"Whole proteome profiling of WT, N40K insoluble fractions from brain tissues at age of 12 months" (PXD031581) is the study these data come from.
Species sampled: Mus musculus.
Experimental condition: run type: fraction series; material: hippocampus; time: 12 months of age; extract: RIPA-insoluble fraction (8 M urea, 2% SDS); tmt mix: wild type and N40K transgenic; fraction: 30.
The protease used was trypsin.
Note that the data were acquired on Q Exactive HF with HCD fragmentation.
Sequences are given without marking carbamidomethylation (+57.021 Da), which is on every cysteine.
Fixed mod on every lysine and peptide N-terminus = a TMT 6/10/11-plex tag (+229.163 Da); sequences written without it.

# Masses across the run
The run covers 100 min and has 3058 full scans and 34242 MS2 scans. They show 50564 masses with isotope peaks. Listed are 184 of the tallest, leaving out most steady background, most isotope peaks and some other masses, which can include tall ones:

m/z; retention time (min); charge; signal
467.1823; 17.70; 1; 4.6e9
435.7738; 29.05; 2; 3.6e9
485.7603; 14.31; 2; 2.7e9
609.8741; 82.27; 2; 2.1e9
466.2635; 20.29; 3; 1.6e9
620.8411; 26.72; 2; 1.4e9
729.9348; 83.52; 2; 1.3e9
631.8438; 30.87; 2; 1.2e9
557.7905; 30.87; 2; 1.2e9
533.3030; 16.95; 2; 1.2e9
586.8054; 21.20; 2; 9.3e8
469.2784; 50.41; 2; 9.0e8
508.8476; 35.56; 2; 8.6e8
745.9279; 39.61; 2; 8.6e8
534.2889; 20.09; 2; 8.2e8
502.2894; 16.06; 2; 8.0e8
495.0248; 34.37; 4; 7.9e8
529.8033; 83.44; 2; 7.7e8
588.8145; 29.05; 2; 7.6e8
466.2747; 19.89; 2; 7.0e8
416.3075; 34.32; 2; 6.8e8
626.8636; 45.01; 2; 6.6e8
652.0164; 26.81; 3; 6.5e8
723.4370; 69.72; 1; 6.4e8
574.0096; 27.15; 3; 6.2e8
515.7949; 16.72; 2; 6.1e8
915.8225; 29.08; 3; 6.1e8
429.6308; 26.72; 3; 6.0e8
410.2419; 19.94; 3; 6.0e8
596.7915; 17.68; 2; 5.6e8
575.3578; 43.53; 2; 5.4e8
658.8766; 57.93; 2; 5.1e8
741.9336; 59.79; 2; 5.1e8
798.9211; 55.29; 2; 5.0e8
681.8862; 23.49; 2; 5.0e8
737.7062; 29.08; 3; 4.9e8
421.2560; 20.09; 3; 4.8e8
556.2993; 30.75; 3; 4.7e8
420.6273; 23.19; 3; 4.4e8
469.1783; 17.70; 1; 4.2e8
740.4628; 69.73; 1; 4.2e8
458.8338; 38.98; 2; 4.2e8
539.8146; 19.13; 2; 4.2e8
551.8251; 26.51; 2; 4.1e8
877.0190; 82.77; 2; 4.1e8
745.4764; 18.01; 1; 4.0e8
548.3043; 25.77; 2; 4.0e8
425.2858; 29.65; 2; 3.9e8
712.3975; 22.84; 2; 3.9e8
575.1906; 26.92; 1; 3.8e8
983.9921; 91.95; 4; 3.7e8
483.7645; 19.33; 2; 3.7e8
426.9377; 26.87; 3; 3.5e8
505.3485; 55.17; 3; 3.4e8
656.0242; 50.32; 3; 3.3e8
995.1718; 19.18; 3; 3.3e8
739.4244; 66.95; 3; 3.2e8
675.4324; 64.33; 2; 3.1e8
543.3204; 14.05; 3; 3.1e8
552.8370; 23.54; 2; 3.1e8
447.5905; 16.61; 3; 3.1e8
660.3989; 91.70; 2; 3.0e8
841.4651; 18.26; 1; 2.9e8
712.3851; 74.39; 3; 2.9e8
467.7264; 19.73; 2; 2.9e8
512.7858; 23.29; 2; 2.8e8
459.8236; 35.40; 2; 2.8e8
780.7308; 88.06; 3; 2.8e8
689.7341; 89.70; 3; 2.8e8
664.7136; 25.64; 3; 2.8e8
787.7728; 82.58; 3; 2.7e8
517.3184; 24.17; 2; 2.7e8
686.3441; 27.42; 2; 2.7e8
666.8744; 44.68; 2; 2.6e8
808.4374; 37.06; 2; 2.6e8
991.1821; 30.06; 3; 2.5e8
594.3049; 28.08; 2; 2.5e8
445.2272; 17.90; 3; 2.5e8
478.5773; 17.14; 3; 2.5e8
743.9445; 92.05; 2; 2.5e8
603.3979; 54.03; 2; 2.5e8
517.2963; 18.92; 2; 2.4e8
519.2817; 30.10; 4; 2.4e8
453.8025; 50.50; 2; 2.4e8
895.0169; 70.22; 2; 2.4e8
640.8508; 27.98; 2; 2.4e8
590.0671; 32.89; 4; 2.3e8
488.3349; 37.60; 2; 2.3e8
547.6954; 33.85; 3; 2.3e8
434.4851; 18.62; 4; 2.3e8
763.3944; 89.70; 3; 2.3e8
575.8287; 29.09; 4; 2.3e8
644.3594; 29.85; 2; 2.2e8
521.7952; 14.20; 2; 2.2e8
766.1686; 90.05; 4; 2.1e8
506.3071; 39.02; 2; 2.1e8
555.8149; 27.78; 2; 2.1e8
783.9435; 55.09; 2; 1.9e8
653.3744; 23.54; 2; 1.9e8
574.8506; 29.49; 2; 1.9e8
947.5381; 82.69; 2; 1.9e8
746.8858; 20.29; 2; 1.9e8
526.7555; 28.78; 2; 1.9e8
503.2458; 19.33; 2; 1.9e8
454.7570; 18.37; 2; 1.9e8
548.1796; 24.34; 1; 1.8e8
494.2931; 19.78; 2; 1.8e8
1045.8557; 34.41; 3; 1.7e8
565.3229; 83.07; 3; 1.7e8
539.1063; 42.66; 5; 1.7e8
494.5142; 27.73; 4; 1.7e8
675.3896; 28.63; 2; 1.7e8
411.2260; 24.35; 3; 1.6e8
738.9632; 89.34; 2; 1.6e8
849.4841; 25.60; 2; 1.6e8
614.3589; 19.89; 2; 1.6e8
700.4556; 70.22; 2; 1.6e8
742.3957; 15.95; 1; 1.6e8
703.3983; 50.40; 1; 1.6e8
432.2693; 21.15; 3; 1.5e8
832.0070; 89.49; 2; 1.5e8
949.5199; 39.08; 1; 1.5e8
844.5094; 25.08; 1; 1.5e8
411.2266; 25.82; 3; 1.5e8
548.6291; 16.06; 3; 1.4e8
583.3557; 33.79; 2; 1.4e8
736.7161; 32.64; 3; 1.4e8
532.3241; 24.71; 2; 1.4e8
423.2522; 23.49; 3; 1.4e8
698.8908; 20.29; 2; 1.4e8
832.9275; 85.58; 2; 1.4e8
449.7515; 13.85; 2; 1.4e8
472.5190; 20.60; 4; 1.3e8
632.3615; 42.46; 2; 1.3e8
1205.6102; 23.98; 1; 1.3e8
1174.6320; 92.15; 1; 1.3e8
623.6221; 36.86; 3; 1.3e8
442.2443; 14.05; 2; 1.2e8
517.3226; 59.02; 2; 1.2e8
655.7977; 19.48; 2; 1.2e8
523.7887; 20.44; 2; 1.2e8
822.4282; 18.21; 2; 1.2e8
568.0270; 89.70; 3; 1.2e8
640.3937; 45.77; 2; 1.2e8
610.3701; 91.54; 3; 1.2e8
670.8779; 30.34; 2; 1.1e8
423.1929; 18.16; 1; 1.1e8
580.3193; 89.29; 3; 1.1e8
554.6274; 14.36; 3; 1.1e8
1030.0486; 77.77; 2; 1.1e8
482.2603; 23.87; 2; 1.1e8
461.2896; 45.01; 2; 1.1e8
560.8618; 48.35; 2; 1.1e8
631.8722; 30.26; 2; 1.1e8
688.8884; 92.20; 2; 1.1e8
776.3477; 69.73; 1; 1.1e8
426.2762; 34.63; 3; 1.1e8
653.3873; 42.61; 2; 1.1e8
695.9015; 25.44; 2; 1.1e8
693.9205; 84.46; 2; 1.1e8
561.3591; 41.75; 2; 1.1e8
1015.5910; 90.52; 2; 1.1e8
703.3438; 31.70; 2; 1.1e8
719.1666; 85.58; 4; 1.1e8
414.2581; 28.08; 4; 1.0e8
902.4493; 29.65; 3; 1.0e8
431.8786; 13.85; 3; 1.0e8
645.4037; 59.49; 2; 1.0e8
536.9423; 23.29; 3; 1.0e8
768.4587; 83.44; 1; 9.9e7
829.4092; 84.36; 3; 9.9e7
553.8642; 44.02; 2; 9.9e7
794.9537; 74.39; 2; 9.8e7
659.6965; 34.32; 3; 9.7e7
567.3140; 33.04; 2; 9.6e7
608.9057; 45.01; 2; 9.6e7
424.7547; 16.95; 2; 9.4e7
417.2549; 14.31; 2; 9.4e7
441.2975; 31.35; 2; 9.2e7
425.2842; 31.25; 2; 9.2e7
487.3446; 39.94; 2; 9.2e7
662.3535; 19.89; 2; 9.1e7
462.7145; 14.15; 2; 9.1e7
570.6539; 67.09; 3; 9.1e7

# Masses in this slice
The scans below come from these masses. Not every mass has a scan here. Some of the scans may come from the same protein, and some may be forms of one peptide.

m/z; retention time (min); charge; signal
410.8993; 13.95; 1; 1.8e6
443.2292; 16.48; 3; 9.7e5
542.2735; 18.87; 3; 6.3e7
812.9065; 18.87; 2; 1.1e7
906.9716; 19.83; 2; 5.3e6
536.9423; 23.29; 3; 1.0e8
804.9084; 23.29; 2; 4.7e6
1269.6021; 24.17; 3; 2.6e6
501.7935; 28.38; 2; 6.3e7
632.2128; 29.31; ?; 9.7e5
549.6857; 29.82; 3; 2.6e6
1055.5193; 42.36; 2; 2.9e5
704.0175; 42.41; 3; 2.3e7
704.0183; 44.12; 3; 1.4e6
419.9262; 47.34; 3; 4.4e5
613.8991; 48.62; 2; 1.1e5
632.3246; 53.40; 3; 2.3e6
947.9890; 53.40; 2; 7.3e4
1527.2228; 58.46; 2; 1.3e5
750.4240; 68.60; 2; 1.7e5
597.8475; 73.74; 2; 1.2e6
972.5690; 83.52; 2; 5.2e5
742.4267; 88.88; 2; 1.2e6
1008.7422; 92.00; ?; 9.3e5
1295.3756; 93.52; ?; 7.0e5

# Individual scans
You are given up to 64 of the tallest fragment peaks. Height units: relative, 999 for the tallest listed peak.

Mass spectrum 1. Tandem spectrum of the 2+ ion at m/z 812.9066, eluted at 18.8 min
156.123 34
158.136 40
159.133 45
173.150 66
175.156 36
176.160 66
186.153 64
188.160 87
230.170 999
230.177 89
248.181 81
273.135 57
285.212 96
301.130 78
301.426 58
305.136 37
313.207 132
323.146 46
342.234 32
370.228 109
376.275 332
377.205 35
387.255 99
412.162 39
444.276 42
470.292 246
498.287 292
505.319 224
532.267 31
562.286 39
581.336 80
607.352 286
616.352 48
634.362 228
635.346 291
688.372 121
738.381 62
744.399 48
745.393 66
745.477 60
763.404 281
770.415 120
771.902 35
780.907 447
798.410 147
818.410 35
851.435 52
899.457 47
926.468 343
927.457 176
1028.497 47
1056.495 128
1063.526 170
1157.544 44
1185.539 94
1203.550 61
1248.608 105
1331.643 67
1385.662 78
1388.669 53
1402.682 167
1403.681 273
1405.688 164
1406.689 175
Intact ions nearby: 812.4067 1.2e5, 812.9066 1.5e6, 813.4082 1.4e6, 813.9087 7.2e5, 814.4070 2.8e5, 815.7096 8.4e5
Fragment ions: 376.275: y1, 505.319: y2, 634.362: y3, 763.404: y4, 926.468: y5, 1063.526: y6, 532.267: y6(2+), 1248.608: y8, 377.205: b1, 562.286: b3, 616.352: y3-H2O, 745.393: y4-H2O, 370.228: b2-CH4SO, 498.287: b3-CH4SO, 635.346: b4-CH4SO, 798.410: b5-CH4SO, 927.457: b6-CH4SO, 1056.495: b7-CH4SO, 1185.539: b8-CH4SO, 780.907: parent-CH4SO(2+), 323.146: int. GQH, 230.170: cleaved tag
Matches:
1. M[Oxidation]GQHYEEEK: almost certain, 99%

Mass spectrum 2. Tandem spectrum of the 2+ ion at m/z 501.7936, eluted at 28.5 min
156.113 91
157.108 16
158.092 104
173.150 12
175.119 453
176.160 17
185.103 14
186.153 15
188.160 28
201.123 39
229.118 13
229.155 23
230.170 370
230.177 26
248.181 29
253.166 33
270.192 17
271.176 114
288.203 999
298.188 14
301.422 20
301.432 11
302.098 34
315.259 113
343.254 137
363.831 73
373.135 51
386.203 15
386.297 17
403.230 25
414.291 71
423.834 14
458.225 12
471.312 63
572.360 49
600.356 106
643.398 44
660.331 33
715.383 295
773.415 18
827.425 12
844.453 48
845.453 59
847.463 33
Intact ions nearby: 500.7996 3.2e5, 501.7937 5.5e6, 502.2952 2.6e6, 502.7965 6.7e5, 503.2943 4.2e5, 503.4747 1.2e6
Fragment ions: 175.119: y1, 288.203: y2, 403.230: y3, 660.331: y6, 343.254: b1, 414.291: b2, 471.312: b3, 600.356: b4, 715.383: b5, 157.108: y1-H2O, 158.092: y1-NH3, 270.192: y2-H2O, 271.176: y2-NH3, 386.203: y3-NH3, 315.259: a1, 386.297: a2, 572.360: a4, 201.123: int. DI-CO, 229.118: int. DI, 302.098: int. GED, 373.135: int. AGED, 230.170: cleaved tag
Matches:
1. LAGEDIR: highly likely, 95%

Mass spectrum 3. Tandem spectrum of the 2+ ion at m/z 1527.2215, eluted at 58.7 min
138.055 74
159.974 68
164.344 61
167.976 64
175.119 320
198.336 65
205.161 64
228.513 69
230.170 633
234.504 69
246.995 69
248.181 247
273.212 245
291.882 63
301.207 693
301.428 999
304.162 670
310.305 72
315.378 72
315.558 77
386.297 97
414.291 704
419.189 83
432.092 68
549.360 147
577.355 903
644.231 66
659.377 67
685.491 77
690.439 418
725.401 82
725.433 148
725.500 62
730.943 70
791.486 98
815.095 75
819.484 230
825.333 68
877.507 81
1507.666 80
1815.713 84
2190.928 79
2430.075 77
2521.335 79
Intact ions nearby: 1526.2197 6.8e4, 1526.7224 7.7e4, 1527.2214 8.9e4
Fragment ions: 175.119: y1, 304.162: y2, 419.189: y3, 301.207: b1, 414.291: b2, 577.355: b3, 690.439: b4, 819.484: b5, 273.212: a1, 386.297: a2, 549.360: a3, 791.486: a5, 230.170: cleaved tag
Matches:
1. ALYLEPSDGVSPTQETGEAQSQDDER isolated at M+2: highly likely, 90%

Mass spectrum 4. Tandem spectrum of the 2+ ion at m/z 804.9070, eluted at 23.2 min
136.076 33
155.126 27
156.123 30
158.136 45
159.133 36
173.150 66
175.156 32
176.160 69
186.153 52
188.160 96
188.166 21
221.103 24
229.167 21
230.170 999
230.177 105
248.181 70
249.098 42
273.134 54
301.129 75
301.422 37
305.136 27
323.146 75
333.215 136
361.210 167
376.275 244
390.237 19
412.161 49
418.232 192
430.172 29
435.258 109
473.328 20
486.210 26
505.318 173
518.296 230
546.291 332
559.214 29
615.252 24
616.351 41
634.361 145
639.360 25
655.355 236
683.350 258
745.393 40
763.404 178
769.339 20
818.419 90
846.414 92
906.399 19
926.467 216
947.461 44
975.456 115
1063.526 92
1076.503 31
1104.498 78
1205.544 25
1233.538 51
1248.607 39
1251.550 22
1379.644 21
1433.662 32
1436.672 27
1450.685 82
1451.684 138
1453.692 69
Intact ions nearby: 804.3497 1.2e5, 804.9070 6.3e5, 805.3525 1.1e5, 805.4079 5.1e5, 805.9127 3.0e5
Relative to scan 1, the neutral mass is about 16.00 Da lighter. The peaks in common include that scan's y1, y2, y3, y4, y5, y6 and y8. Shifted by that mass: scan 1's b1 to 361.210, b3 to 546.291.
Fragment ions: 376.275: y1, 505.318: y2, 634.361: y3, 763.404: y4, 926.467: y5, 1063.526: y6, 1248.607: y8, 361.210: b1, 418.232: b2, 546.291: b3, 683.350: b4, 846.414: b5, 975.456: b6, 1104.498: b7, 1233.538: b8, 616.351: y3-H2O, 745.393: y4-H2O, 333.215: a1, 390.237: a2, 518.296: a3, 655.355: a4, 818.419: a5, 947.461: a6, 1076.503: a7, 1205.544: a8, 273.134: int. HY-CO, 301.129: int. HY, 323.146: int. GQH, 412.161: int. HYE-H2O, 430.172: int. HYE, 486.210: int. GQHY, 559.214: int. HYEE, 136.076: imm Y, 230.170: cleaved tag
Matches:
1. MGQHYEEEK: almost certain, 99%

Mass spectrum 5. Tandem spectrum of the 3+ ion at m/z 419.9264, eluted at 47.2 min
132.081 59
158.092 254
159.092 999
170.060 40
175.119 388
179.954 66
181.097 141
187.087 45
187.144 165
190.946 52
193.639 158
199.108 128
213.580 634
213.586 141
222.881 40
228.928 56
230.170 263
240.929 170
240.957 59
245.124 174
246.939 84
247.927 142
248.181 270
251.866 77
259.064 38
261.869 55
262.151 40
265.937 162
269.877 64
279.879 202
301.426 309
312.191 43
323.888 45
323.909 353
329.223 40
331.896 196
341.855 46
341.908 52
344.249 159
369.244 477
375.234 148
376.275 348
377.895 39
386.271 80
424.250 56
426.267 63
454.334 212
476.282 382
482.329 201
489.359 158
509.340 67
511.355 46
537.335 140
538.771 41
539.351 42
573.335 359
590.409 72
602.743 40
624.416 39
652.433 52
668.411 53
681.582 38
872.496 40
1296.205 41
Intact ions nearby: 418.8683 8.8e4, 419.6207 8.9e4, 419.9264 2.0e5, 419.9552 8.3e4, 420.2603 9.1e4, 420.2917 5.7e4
Fragment ions: 175.119: y1, 262.151: y2, 375.234: y3, 476.282: y4, 573.335: y5, 872.496: y7, 386.271: b1, 193.639: b1(2+), 158.092: y1-NH3, 245.124: y2-NH3, 482.329: b2-NH3, 668.411: b3-NH3, 312.191: int. PTL, 159.092: imm W, 230.170: cleaved tag
Matches:
1. RLWPTLSR: almost certain, 99%

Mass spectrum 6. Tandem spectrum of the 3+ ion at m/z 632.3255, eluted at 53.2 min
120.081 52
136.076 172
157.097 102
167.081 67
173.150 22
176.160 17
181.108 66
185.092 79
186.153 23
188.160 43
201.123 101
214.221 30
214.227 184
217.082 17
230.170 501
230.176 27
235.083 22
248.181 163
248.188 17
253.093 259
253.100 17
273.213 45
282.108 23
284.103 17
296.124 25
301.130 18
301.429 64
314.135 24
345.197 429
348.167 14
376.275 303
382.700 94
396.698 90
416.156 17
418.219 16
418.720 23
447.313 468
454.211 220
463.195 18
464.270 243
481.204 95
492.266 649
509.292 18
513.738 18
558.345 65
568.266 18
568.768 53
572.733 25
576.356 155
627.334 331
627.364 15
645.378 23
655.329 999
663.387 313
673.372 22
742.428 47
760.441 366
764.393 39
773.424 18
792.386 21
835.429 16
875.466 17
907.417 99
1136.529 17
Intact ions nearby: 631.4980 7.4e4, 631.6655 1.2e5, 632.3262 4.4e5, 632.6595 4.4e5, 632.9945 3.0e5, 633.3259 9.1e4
Fragment ions: 376.275: y1, 447.313: y2, 576.356: y3, 663.387: y4, 760.441: y5, 875.466: y6, 345.197: b1, 492.266: b2, 655.329: b3, 792.386: b4, 396.698: b4(2+), 907.417: b5, 454.211: b5(2+), 568.266: b7(2+), 558.345: y3-H2O, 645.378: y4-H2O, 742.428: y5-H2O, 464.270: a2, 627.334: a3, 764.393: a4, 157.097: int. PS-CO, 167.081: int. PS-H2O, 185.092: int. PS, 217.082: int. SE, 253.093: int. HD, 296.124: int. PSE-H2O, 301.130: int. YH, 314.135: int. PSE, 416.156: int. YHD, 481.204: int. HDLD, 120.081: imm F, 136.076: imm Y, 230.170: cleaved tag
Matches:
1. DFYHDLDPSEAK: almost certain, 99%

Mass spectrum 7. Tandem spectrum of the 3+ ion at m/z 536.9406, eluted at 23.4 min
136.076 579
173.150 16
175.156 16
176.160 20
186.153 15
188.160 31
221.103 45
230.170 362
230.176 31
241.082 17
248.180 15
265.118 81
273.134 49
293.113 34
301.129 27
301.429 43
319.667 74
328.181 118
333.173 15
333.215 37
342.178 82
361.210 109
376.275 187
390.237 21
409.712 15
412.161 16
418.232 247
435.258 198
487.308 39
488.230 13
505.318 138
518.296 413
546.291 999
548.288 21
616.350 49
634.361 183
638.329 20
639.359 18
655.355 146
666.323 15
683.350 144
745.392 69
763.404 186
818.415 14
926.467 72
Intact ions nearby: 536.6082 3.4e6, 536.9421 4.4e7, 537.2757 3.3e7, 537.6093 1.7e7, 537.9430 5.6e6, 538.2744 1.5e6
The same neutral mass as scan 4, in a different charge state and at about the same time. Recurring here: that scan's b2, b3, b4, y1, y2, y3, y4 and y5.
Fragment ions: 376.275: y1, 505.318: y2, 634.361: y3, 763.404: y4, 926.467: y5, 361.210: b1, 418.232: b2, 546.291: b3, 683.350: b4, 342.178: b4(2+), 488.230: b6(2+), 487.308: y2-H2O, 616.350: y3-H2O, 745.392: y4-H2O, 666.323: b4-NH3, 333.173: b4-H2O(2+), 333.215: a1, 390.237: a2, 518.296: a3, 655.355: a4, 265.118: int. YE-CO, 273.134: int. HY-CO, 293.113: int. YE, 301.129: int. HY, 136.076: imm Y, 230.170: cleaved tag
Matches:
1. MGQHYEEEK: almost certain, 99%

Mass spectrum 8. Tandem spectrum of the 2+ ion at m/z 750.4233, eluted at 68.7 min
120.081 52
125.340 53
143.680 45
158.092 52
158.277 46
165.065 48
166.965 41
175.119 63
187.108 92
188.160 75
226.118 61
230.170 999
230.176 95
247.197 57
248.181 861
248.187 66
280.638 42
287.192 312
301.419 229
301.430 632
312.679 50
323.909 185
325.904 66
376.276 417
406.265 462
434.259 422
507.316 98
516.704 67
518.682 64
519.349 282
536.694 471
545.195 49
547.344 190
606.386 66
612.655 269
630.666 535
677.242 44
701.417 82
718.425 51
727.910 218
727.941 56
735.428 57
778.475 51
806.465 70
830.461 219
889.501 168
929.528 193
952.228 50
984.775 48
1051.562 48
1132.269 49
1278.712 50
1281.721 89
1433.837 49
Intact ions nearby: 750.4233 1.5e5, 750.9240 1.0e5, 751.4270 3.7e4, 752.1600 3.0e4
Fragment ions: 376.276: y1, 507.316: y2, 606.386: y3, 735.428: y4, 806.465: y5, 287.192: b1, 434.259: b2, 547.344: b3, 889.501: y6-CH4SO, 701.417: b5-CH4SO, 830.461: b6-CH4SO, 929.528: b7-CH4SO, 406.265: a2, 519.349: a3, 718.425: parent-CH4SO(2+), 120.081: imm F, 230.170: cleaved tag
Matches:
1. GFIM[Oxidation]AEVMK: almost certain, 99%

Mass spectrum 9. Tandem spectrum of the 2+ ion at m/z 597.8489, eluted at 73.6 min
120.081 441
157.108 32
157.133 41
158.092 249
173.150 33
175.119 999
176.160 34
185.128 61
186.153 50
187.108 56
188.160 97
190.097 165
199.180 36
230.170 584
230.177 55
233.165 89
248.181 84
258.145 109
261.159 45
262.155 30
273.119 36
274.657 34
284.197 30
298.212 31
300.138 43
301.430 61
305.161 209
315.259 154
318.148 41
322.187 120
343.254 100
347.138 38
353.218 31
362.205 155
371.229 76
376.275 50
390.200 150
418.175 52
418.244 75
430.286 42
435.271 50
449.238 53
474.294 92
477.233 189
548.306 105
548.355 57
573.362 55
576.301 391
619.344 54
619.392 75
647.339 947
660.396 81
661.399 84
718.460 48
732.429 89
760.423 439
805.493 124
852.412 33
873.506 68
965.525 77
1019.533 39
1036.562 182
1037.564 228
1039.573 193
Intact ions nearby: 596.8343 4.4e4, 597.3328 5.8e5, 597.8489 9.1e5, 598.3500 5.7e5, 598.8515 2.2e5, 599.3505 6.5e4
Fragment ions: 175.119: y1, 322.187: y2, 435.271: y3, 548.355: y4, 619.392: y5, 718.460: y6, 805.493: y7, 390.200: b1, 477.233: b2, 576.301: b3, 647.339: b4, 760.423: b5, 873.506: b6, 157.108: y1-H2O, 158.092: y1-NH3, 305.161: y2-NH3, 418.244: y3-NH3, 362.205: a1, 449.238: a2, 548.306: a3, 619.344: a4, 732.429: a5, 157.133: int. AL-CO, 185.128: int. AL, 187.108: int. SV, 233.165: int. LF-CO, 258.145: int. SVA, 261.159: int. LF, 284.197: int. VAL, 298.212: int. ALL, 371.229: int. SVAL, 120.081: imm F, 230.170: cleaved tag
Matches:
1. CSVALLFR: almost certain, 99%

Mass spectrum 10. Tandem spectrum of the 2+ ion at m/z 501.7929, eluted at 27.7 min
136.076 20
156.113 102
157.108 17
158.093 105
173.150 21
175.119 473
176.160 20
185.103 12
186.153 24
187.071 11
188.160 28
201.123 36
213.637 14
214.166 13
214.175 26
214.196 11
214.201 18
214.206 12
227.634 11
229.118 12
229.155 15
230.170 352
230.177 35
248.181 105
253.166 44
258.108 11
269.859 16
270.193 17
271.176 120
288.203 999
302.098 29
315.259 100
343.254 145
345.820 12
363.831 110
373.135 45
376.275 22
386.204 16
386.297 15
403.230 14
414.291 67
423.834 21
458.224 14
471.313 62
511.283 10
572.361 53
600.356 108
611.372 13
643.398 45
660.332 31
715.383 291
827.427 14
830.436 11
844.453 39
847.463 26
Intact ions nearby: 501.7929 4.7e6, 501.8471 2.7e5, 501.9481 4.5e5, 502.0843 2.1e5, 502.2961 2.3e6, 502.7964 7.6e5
Same precursor as scan 2. The peaks in common include that scan's b2, b3, b4, b5, y1, y2, y3 and y6.
Fragment ions: 175.119: y1, 288.203: y2, 403.230: y3, 660.332: y6, 343.254: b1, 414.291: b2, 471.313: b3, 600.356: b4, 715.383: b5, 157.108: y1-H2O, 158.093: y1-NH3, 270.193: y2-H2O, 271.176: y2-NH3, 386.204: y3-NH3, 315.259: a1, 386.297: a2, 572.361: a4, 187.071: int. GE, 201.123: int. DI-CO, 229.118: int. DI, 258.108: int. AGE, 302.098: int. GED, 373.135: int. AGED, 230.170: cleaved tag
Matches:
1. LAGEDIR: highly likely, 95%

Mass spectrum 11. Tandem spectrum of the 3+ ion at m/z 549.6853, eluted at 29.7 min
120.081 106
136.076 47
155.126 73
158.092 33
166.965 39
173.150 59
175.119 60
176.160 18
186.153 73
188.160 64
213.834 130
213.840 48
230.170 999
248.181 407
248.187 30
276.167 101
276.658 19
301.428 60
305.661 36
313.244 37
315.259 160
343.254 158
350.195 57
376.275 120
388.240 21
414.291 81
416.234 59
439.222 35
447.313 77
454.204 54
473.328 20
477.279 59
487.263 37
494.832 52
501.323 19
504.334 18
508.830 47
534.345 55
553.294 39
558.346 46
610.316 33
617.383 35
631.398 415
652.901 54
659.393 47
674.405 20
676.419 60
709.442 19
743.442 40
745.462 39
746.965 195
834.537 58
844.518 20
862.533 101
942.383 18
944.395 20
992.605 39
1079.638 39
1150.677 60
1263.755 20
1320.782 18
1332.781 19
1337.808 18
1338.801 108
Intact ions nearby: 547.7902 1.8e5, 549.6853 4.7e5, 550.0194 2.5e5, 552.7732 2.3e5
Fragment ions: 376.275: y1, 447.313: y2, 534.345: y3, 631.398: y4, 494.832: y5(2+), 617.383: y8(2+), 652.901: y9(2+), 343.254: b1, 414.291: b2, 501.323: b3, 558.346: b4, 659.393: b5, 508.830: b6(2+), 315.259: a1, 473.328: a3, 230.170: cleaved tag
Matches:
1. LASGTKPSAK: almost certain, 99%

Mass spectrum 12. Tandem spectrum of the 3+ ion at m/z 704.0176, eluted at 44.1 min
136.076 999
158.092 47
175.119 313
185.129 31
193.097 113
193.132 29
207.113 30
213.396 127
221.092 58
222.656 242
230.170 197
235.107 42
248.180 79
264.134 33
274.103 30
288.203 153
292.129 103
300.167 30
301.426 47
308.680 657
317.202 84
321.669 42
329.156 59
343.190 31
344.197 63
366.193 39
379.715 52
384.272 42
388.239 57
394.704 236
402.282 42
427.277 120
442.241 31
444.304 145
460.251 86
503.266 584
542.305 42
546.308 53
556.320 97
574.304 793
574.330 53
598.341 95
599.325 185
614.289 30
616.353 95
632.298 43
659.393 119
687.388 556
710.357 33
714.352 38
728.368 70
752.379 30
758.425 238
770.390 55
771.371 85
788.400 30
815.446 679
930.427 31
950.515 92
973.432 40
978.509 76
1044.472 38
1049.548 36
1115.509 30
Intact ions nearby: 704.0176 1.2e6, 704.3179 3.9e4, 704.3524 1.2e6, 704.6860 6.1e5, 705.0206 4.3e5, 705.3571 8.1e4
Fragment ions: 175.119: y1, 288.203: y2, 444.304: y3, 222.656: y3(2+), 616.353: y5, 308.680: y5(2+), 366.193: y6(2+), 788.400: y7, 394.704: y7(2+), 317.202: b1, 388.239: b2, 503.266: b3, 574.304: b4, 687.388: b5, 758.425: b6, 815.446: b7, 978.509: b8, 1049.548: b9, 158.092: y1-NH3, 427.277: y3-NH3, 542.305: y4-NH3, 598.341: y5-H2O, 599.325: y5-NH3, 300.167: y5-NH3(2+), 714.352: y6-NH3, 770.390: y7-H2O, 771.371: y7-NH3, 973.432: y9-NH3, 1044.472: y10-NH3, 1115.509: y11-NH3, 546.308: a4, 659.393: a5, 950.515: a8, 185.129: int. AL, 193.097: int. GY-CO, 207.113: int. YA-CO, 221.092: int. GY, 235.107: int. YA, 274.103: int. ASD, 292.129: int. AGY, 329.156: int. GDR, 442.241: int. GDRL, 136.076: imm Y, 230.170: cleaved tag
Matches:
1. SADALAGYAASDGDGDRLR: almost certain, 99%

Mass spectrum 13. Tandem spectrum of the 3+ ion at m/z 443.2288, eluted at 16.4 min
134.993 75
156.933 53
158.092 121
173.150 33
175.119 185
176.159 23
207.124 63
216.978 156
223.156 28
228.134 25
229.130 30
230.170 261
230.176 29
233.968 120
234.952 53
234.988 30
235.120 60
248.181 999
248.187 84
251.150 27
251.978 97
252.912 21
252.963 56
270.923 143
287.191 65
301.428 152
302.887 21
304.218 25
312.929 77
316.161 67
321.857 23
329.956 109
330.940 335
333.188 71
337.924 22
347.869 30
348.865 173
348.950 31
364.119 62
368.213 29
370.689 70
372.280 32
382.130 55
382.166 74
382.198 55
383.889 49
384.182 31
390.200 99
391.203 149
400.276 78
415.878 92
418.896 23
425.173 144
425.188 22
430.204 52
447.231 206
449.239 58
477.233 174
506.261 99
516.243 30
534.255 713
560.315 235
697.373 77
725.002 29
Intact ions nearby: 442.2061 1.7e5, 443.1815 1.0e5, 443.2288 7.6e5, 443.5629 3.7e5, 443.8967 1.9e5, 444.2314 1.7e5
Fragment ions: 175.119: y1, 333.188: y3, 447.231: y4, 560.315: y5, 697.373: y6, 390.200: b1, 477.233: b2, 534.255: b3, 158.092: y1-NH3, 229.130: y2-NH3, 316.161: y3-NH3, 430.204: y4-NH3, 516.243: b3-H2O, 449.239: a2, 506.261: a3, 230.170: cleaved tag
Matches:
1. CSGPHINSAR: almost certain, 99%

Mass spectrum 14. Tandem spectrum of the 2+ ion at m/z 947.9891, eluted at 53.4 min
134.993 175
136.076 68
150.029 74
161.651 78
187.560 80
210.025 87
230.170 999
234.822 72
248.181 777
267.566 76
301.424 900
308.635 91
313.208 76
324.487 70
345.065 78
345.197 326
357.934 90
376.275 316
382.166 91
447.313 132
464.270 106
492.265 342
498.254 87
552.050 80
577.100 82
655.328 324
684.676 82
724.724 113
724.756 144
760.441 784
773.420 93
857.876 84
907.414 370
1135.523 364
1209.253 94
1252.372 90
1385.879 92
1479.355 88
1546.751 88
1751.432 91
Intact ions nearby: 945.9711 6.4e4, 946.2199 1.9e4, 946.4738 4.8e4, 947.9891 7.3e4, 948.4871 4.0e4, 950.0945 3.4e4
Same neutral mass as scan 6, in a different charge state and at about the same time. Shared peaks include scan 6's b1, b2, b3, b5, y1, y2 and y5.
Fragment ions: 376.275: y1, 447.313: y2, 760.441: y5, 345.197: b1, 492.265: b2, 655.328: b3, 907.414: b5, 1135.523: b7, 464.270: a2, 136.076: imm Y, 230.170: cleaved tag
Matches:
1. DFYHDLDPSEAK: almost certain, 99%

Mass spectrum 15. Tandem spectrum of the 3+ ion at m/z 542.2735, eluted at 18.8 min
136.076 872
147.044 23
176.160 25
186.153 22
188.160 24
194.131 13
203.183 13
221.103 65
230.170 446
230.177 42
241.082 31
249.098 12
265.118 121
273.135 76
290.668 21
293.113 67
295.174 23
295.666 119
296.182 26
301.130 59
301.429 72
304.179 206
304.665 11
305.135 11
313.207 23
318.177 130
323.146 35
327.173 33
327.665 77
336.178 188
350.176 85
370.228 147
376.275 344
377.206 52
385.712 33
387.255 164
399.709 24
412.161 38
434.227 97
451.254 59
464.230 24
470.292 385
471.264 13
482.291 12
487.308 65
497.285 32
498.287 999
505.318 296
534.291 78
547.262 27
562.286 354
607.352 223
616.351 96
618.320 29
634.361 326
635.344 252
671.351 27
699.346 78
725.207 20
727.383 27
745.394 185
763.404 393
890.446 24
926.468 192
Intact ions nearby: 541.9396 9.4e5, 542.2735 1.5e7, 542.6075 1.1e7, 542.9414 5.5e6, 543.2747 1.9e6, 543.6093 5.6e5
Same neutral mass as scan 1, in a different charge state and at about the same time. Shared peaks include scan 1's b1, b3, y1, y2, y3, y4 and y5.
Fragment ions: 376.275: y1, 505.318: y2, 634.361: y3, 763.404: y4, 926.468: y5, 377.206: b1, 434.227: b2, 562.286: b3, 699.346: b4, 350.176: b4(2+), 487.308: y2-H2O, 616.351: y3-H2O, 745.394: y4-H2O, 370.228: b2-CH4SO, 498.287: b3-CH4SO, 635.344: b4-CH4SO, 534.291: a3, 671.351: a4, 265.118: int. YE-CO, 273.135: int. HY-CO, 293.113: int. YE, 301.130: int. HY, 323.146: int. GQH, 136.076: imm Y, 230.170: cleaved tag
Matches:
1. M[Oxidation]GQHYEEEK: almost certain, 99%

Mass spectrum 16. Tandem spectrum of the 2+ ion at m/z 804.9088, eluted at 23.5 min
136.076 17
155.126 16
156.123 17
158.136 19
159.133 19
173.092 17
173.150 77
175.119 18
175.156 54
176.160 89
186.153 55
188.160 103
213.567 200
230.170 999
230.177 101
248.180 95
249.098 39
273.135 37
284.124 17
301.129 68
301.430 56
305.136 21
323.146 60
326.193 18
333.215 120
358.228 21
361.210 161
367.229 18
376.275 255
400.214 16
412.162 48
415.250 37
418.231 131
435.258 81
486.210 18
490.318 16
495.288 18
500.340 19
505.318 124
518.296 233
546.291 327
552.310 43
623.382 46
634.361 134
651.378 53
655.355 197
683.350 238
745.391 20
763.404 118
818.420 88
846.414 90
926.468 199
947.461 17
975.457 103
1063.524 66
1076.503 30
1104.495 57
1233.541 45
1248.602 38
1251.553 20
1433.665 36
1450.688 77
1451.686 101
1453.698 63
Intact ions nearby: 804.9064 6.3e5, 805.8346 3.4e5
The same neutral mass as scan 7, in a different charge state and at about the same time. The peaks in common include that scan's b2, b3, b4, y1, y2, y3, y4 and y5.
Fragment ions: 376.275: y1, 505.318: y2, 634.361: y3, 763.404: y4, 926.468: y5, 1063.524: y6, 1248.602: y8, 361.210: b1, 418.231: b2, 546.291: b3, 683.350: b4, 846.414: b5, 975.457: b6, 1104.495: b7, 1233.541: b8, 745.391: y4-H2O, 333.215: a1, 518.296: a3, 655.355: a4, 818.420: a5, 947.461: a6, 1076.503: a7, 273.135: int. HY-CO, 301.129: int. HY, 323.146: int. GQH, 486.210: int. GQHY, 136.076: imm Y, 230.170: cleaved tag
Matches:
1. MGQHYEEEK: almost certain, 99%

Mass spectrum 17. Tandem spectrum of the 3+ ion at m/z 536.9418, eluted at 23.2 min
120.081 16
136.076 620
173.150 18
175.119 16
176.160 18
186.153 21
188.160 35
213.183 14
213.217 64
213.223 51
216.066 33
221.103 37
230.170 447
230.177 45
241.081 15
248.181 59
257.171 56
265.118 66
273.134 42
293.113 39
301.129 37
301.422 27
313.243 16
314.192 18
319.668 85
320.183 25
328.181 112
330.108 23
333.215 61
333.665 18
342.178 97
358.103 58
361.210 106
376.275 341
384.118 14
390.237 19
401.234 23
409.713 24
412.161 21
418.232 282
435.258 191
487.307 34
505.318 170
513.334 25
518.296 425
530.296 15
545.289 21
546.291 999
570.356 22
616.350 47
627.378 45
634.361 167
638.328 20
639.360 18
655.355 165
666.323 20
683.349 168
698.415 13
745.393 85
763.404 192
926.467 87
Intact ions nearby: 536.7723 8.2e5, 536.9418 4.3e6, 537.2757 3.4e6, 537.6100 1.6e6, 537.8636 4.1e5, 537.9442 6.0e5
The same neutral mass as scan 16, in a different charge state and at about the same time. The peaks in common include that scan's b2, b3, b4, y1, y2, y3, y4 and y5.
Fragment ions: 376.275: y1, 505.318: y2, 634.361: y3, 763.404: y4, 926.467: y5, 361.210: b1, 418.232: b2, 546.291: b3, 683.349: b4, 342.178: b4(2+), 487.307: y2-H2O, 616.350: y3-H2O, 745.393: y4-H2O, 666.323: b4-NH3, 333.665: b4-NH3(2+), 333.215: a1, 390.237: a2, 518.296: a3, 655.355: a4, 265.118: int. YE-CO, 273.134: int. HY-CO, 293.113: int. YE, 301.129: int. HY, 136.076: imm Y, 230.170: cleaved tag
Matches:
1. MGQHYEEEK: almost certain, 99%

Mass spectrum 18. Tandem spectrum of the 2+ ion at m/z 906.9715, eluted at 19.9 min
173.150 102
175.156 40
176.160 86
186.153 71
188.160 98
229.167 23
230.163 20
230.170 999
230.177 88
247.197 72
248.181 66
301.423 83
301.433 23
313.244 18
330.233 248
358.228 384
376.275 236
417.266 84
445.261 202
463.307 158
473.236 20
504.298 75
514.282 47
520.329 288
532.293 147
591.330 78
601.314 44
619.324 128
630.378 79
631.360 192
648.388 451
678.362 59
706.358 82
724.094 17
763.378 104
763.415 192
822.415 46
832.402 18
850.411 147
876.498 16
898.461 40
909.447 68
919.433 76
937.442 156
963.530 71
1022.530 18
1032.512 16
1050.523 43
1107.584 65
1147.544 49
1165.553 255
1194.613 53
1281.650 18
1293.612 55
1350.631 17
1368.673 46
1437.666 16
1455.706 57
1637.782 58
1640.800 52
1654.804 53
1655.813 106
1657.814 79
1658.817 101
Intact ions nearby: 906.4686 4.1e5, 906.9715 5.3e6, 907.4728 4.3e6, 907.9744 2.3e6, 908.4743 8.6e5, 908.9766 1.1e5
Fragment ions: 376.275: y1, 463.307: y2, 520.329: y3, 648.388: y4, 763.415: y5, 876.498: y6, 963.530: y7, 1107.584: y9, 1194.613: y10, 1281.650: y11, 1368.673: y12, 1455.706: y13, 358.228: b1, 445.261: b2, 532.293: b3, 619.324: b4, 706.358: b5, 763.378: b6, 850.411: b7, 937.442: b8, 1050.523: b9, 1165.553: b10, 1293.612: b11, 1350.631: b12, 1437.666: b13, 630.378: y4-H2O, 631.360: y4-NH3, 514.282: b3-H2O, 601.314: b4-H2O, 832.402: b7-H2O, 919.433: b8-H2O, 1032.512: b9-H2O, 1147.544: b10-H2O, 330.233: a1, 417.266: a2, 504.298: a3, 591.330: a4, 678.362: a5, 822.415: a7, 909.447: a8, 1022.530: a9, 898.461: parent-NH3(2+), 230.170: cleaved tag
Matches:
1. QSSSSGSSIDQGSK: almost certain, 99%

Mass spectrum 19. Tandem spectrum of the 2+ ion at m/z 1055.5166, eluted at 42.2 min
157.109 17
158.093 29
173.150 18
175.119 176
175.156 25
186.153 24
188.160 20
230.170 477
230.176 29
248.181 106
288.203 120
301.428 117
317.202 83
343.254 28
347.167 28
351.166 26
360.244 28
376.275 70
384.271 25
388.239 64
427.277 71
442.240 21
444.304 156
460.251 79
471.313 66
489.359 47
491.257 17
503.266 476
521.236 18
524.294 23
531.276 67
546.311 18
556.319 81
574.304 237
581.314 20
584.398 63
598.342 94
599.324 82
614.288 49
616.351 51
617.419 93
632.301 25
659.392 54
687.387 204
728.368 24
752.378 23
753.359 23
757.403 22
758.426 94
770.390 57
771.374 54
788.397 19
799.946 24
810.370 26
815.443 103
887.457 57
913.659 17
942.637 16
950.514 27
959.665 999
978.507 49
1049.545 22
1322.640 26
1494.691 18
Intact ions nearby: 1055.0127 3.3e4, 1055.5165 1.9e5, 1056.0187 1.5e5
The same neutral mass as scan 12, in a different charge state, but 2 min earlier. Shared peaks include that scan's b7, b8, b9, y1, y2, y3, y5 and y7.
Fragment ions: 175.119: y1, 288.203: y2, 444.304: y3, 616.351: y5, 788.397: y7, 317.202: b1, 388.239: b2, 503.266: b3, 574.304: b4, 687.387: b5, 758.426: b6, 815.443: b7, 978.507: b8, 1049.545: b9, 1322.640: b12, 1494.691: b14, 157.109: y1-H2O, 158.093: y1-NH3, 427.277: y3-NH3, 598.342: y5-H2O, 599.324: y5-NH3, 770.390: y7-H2O, 771.374: y7-NH3, 360.244: a2, 546.311: a4, 659.392: a5, 950.514: a8, 442.240: int. GDRL, 230.170: cleaved tag
Matches:
1. SADALAGYAASDGDGDRLR: highly likely, 90%

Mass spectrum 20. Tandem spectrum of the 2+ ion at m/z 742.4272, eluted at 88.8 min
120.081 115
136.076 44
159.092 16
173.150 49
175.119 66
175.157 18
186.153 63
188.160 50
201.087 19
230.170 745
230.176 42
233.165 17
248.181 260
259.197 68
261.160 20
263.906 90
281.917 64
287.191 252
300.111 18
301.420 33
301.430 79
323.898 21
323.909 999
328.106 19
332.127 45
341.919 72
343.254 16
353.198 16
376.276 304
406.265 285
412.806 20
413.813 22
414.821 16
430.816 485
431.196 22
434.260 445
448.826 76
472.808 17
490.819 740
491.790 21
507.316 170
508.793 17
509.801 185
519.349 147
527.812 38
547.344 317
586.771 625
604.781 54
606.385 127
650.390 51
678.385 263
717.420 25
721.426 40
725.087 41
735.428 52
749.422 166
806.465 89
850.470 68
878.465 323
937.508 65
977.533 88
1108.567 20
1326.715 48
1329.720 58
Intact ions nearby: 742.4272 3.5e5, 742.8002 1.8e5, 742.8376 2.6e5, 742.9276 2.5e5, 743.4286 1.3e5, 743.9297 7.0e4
Compared with scan 8, this peptide measures about 15.99 Da lighter. The peaks in common include that scan's b1, b2, b3, y1, y2, y3, y4 and y5.
Fragment ions: 376.276: y1, 507.316: y2, 606.385: y3, 735.428: y4, 806.465: y5, 937.508: y6, 287.191: b1, 434.260: b2, 547.344: b3, 678.385: b4, 749.422: b5, 878.465: b6, 977.533: b7, 1108.567: b8, 717.420: y4-H2O, 259.197: a1, 406.265: a2, 519.349: a3, 650.390: a4, 721.426: a5, 850.470: a6, 332.127: int. MAE, 431.196: int. MAEV, 120.081: imm F, 230.170: cleaved tag
Matches:
1. GFIMAEVMK: almost certain, 99%

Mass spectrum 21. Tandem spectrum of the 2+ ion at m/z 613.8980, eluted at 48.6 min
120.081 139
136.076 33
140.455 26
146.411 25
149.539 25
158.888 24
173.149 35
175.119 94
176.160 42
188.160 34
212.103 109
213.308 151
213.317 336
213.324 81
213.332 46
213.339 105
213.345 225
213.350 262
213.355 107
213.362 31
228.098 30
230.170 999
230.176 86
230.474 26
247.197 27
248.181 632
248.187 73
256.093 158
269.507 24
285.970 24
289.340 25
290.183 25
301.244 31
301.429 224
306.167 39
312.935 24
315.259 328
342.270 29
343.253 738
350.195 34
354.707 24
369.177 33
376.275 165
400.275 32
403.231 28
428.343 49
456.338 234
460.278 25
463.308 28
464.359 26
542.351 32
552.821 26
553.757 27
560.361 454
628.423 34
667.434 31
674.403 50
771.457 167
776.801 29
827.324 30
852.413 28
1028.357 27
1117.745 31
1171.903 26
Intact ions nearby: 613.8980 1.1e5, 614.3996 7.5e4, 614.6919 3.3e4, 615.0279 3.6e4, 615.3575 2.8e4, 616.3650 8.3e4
Fragment ions: 376.275: y1, 463.308: y2, 560.361: y3, 674.403: y4, 771.457: y5, 343.253: b1, 456.338: b2, 667.434: b4, 542.351: y3-H2O, 315.259: a1, 428.343: a2, 230.170: cleaved tag
Matches:
1. LIPNPSK: almost certain, 99%

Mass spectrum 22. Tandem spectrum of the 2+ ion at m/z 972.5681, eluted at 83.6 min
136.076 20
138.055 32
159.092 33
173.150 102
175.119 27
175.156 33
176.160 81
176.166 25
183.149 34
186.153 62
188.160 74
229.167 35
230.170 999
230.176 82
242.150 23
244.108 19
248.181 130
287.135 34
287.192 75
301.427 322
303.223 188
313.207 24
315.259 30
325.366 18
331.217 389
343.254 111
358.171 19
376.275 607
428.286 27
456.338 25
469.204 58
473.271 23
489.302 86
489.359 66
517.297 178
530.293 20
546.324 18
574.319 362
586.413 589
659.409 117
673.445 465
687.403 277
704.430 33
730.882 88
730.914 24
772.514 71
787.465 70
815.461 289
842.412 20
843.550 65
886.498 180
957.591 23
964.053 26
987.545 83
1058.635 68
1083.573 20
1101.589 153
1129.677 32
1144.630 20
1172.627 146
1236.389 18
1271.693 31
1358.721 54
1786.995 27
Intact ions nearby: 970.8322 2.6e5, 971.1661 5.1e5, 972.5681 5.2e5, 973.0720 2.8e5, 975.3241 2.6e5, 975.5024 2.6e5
Fragment ions: 376.275: y1, 489.359: y2, 586.413: y3, 673.445: y4, 772.514: y5, 843.550: y6, 957.591: y7, 1058.635: y8, 1129.677: y9, 331.217: b1, 517.297: b2, 574.319: b3, 687.403: b4, 815.461: b5, 886.498: b6, 987.545: b7, 1101.589: b8, 1172.627: b9, 1271.693: b10, 1358.721: b11, 1083.573: b8-H2O, 303.223: a1, 489.302: a2, 546.324: a3, 659.409: a4, 787.465: a5, 1144.630: a9, 964.053: parent-NH3(2+), 242.150: int. LQ, 244.108: int. WG, 287.135: int. ATN, 358.171: int. ATNA, 159.092: imm W, 230.170: cleaved tag
Matches:
1. TWGLQATNAVSPLK: almost certain, 99%

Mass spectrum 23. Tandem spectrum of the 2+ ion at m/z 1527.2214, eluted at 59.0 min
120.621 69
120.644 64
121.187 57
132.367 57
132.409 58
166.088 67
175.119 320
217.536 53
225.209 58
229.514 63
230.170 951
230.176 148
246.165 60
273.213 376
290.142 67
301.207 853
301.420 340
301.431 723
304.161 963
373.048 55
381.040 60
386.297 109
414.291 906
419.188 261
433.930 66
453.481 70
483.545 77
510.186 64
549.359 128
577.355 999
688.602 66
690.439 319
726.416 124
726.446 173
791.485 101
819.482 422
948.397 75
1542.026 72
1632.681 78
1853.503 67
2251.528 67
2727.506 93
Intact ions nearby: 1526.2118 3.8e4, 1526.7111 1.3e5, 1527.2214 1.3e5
Fragment ions: 175.119: y1, 304.161: y2, 419.188: y3, 948.397: y8, 301.207: b1, 414.291: b2, 577.355: b3, 690.439: b4, 819.482: b5, 273.213: a1, 386.297: a2, 549.359: a3, 791.485: a5, 230.170: cleaved tag
Matches:
1. ALYLEPSDGVSPTQETGEAQSQDDER isolated at M+2: highly likely, 90%

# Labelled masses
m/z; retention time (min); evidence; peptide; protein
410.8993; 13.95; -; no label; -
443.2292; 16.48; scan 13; CSGPHINSAR; Sbf1
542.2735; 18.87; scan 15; M[Oxidation]GQHYEEEK; Begain
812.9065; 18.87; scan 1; M[Oxidation]GQHYEEEK; Begain
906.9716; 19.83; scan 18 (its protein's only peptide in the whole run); QSSSSGSSIDQGSK; Spart (rests on one peptide)
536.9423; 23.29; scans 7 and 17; MGQHYEEEK; Begain
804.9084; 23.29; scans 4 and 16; MGQHYEEEK; Begain
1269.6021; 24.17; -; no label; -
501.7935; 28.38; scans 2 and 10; LAGEDIR; Begain
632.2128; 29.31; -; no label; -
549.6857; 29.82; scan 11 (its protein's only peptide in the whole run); LASGTKPSAK; Znf638 (rests on one peptide)
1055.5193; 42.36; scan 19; SADALAGYAASDGDGDRLR; Begain
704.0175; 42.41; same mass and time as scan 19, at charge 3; SADALAGYAASDGDGDRLR; Begain
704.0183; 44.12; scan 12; SADALAGYAASDGDGDRLR; Begain
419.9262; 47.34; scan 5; RLWPTLSR; Sbf1
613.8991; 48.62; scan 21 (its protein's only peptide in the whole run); LIPNPSK; Rpp38 (rests on one peptide)
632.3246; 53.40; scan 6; DFYHDLDPSEAK; Hspa12a
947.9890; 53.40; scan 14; DFYHDLDPSEAK; Hspa12a
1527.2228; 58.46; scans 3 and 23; ALYLEPSDGVSPTQETGEAQSQDDER isolated at M+2; Sbf1
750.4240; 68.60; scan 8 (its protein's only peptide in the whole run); GFIM[Oxidation]AEVMK; Ola1 (rests on one peptide)
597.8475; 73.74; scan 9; CSVALLFR; Sbf1
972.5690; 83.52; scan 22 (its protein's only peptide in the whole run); TWGLQATNAVSPLK; Coq6 (rests on one peptide)
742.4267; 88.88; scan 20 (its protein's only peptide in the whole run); GFIMAEVMK; Ola1 (rests on one peptide)
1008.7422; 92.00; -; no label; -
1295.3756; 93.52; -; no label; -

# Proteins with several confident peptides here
- Scans 1, 2, 4, 7, 10, 12, 15, 16, 17 and 19: 3 peptides of Brain-enriched guanylate kinase-associated (Begain, F8WIG2). These scans cover residues 100-108, 427-433 and 533-551 of its 619 residues.
- Scans 3, 5, 9, 13 and 23: 4 peptides of Myotubularin-related protein 5 (Sbf1, Q6ZPE2). These scans cover residues 209-216, 552-561, 696-721 and 732-739 of its 1867 residues.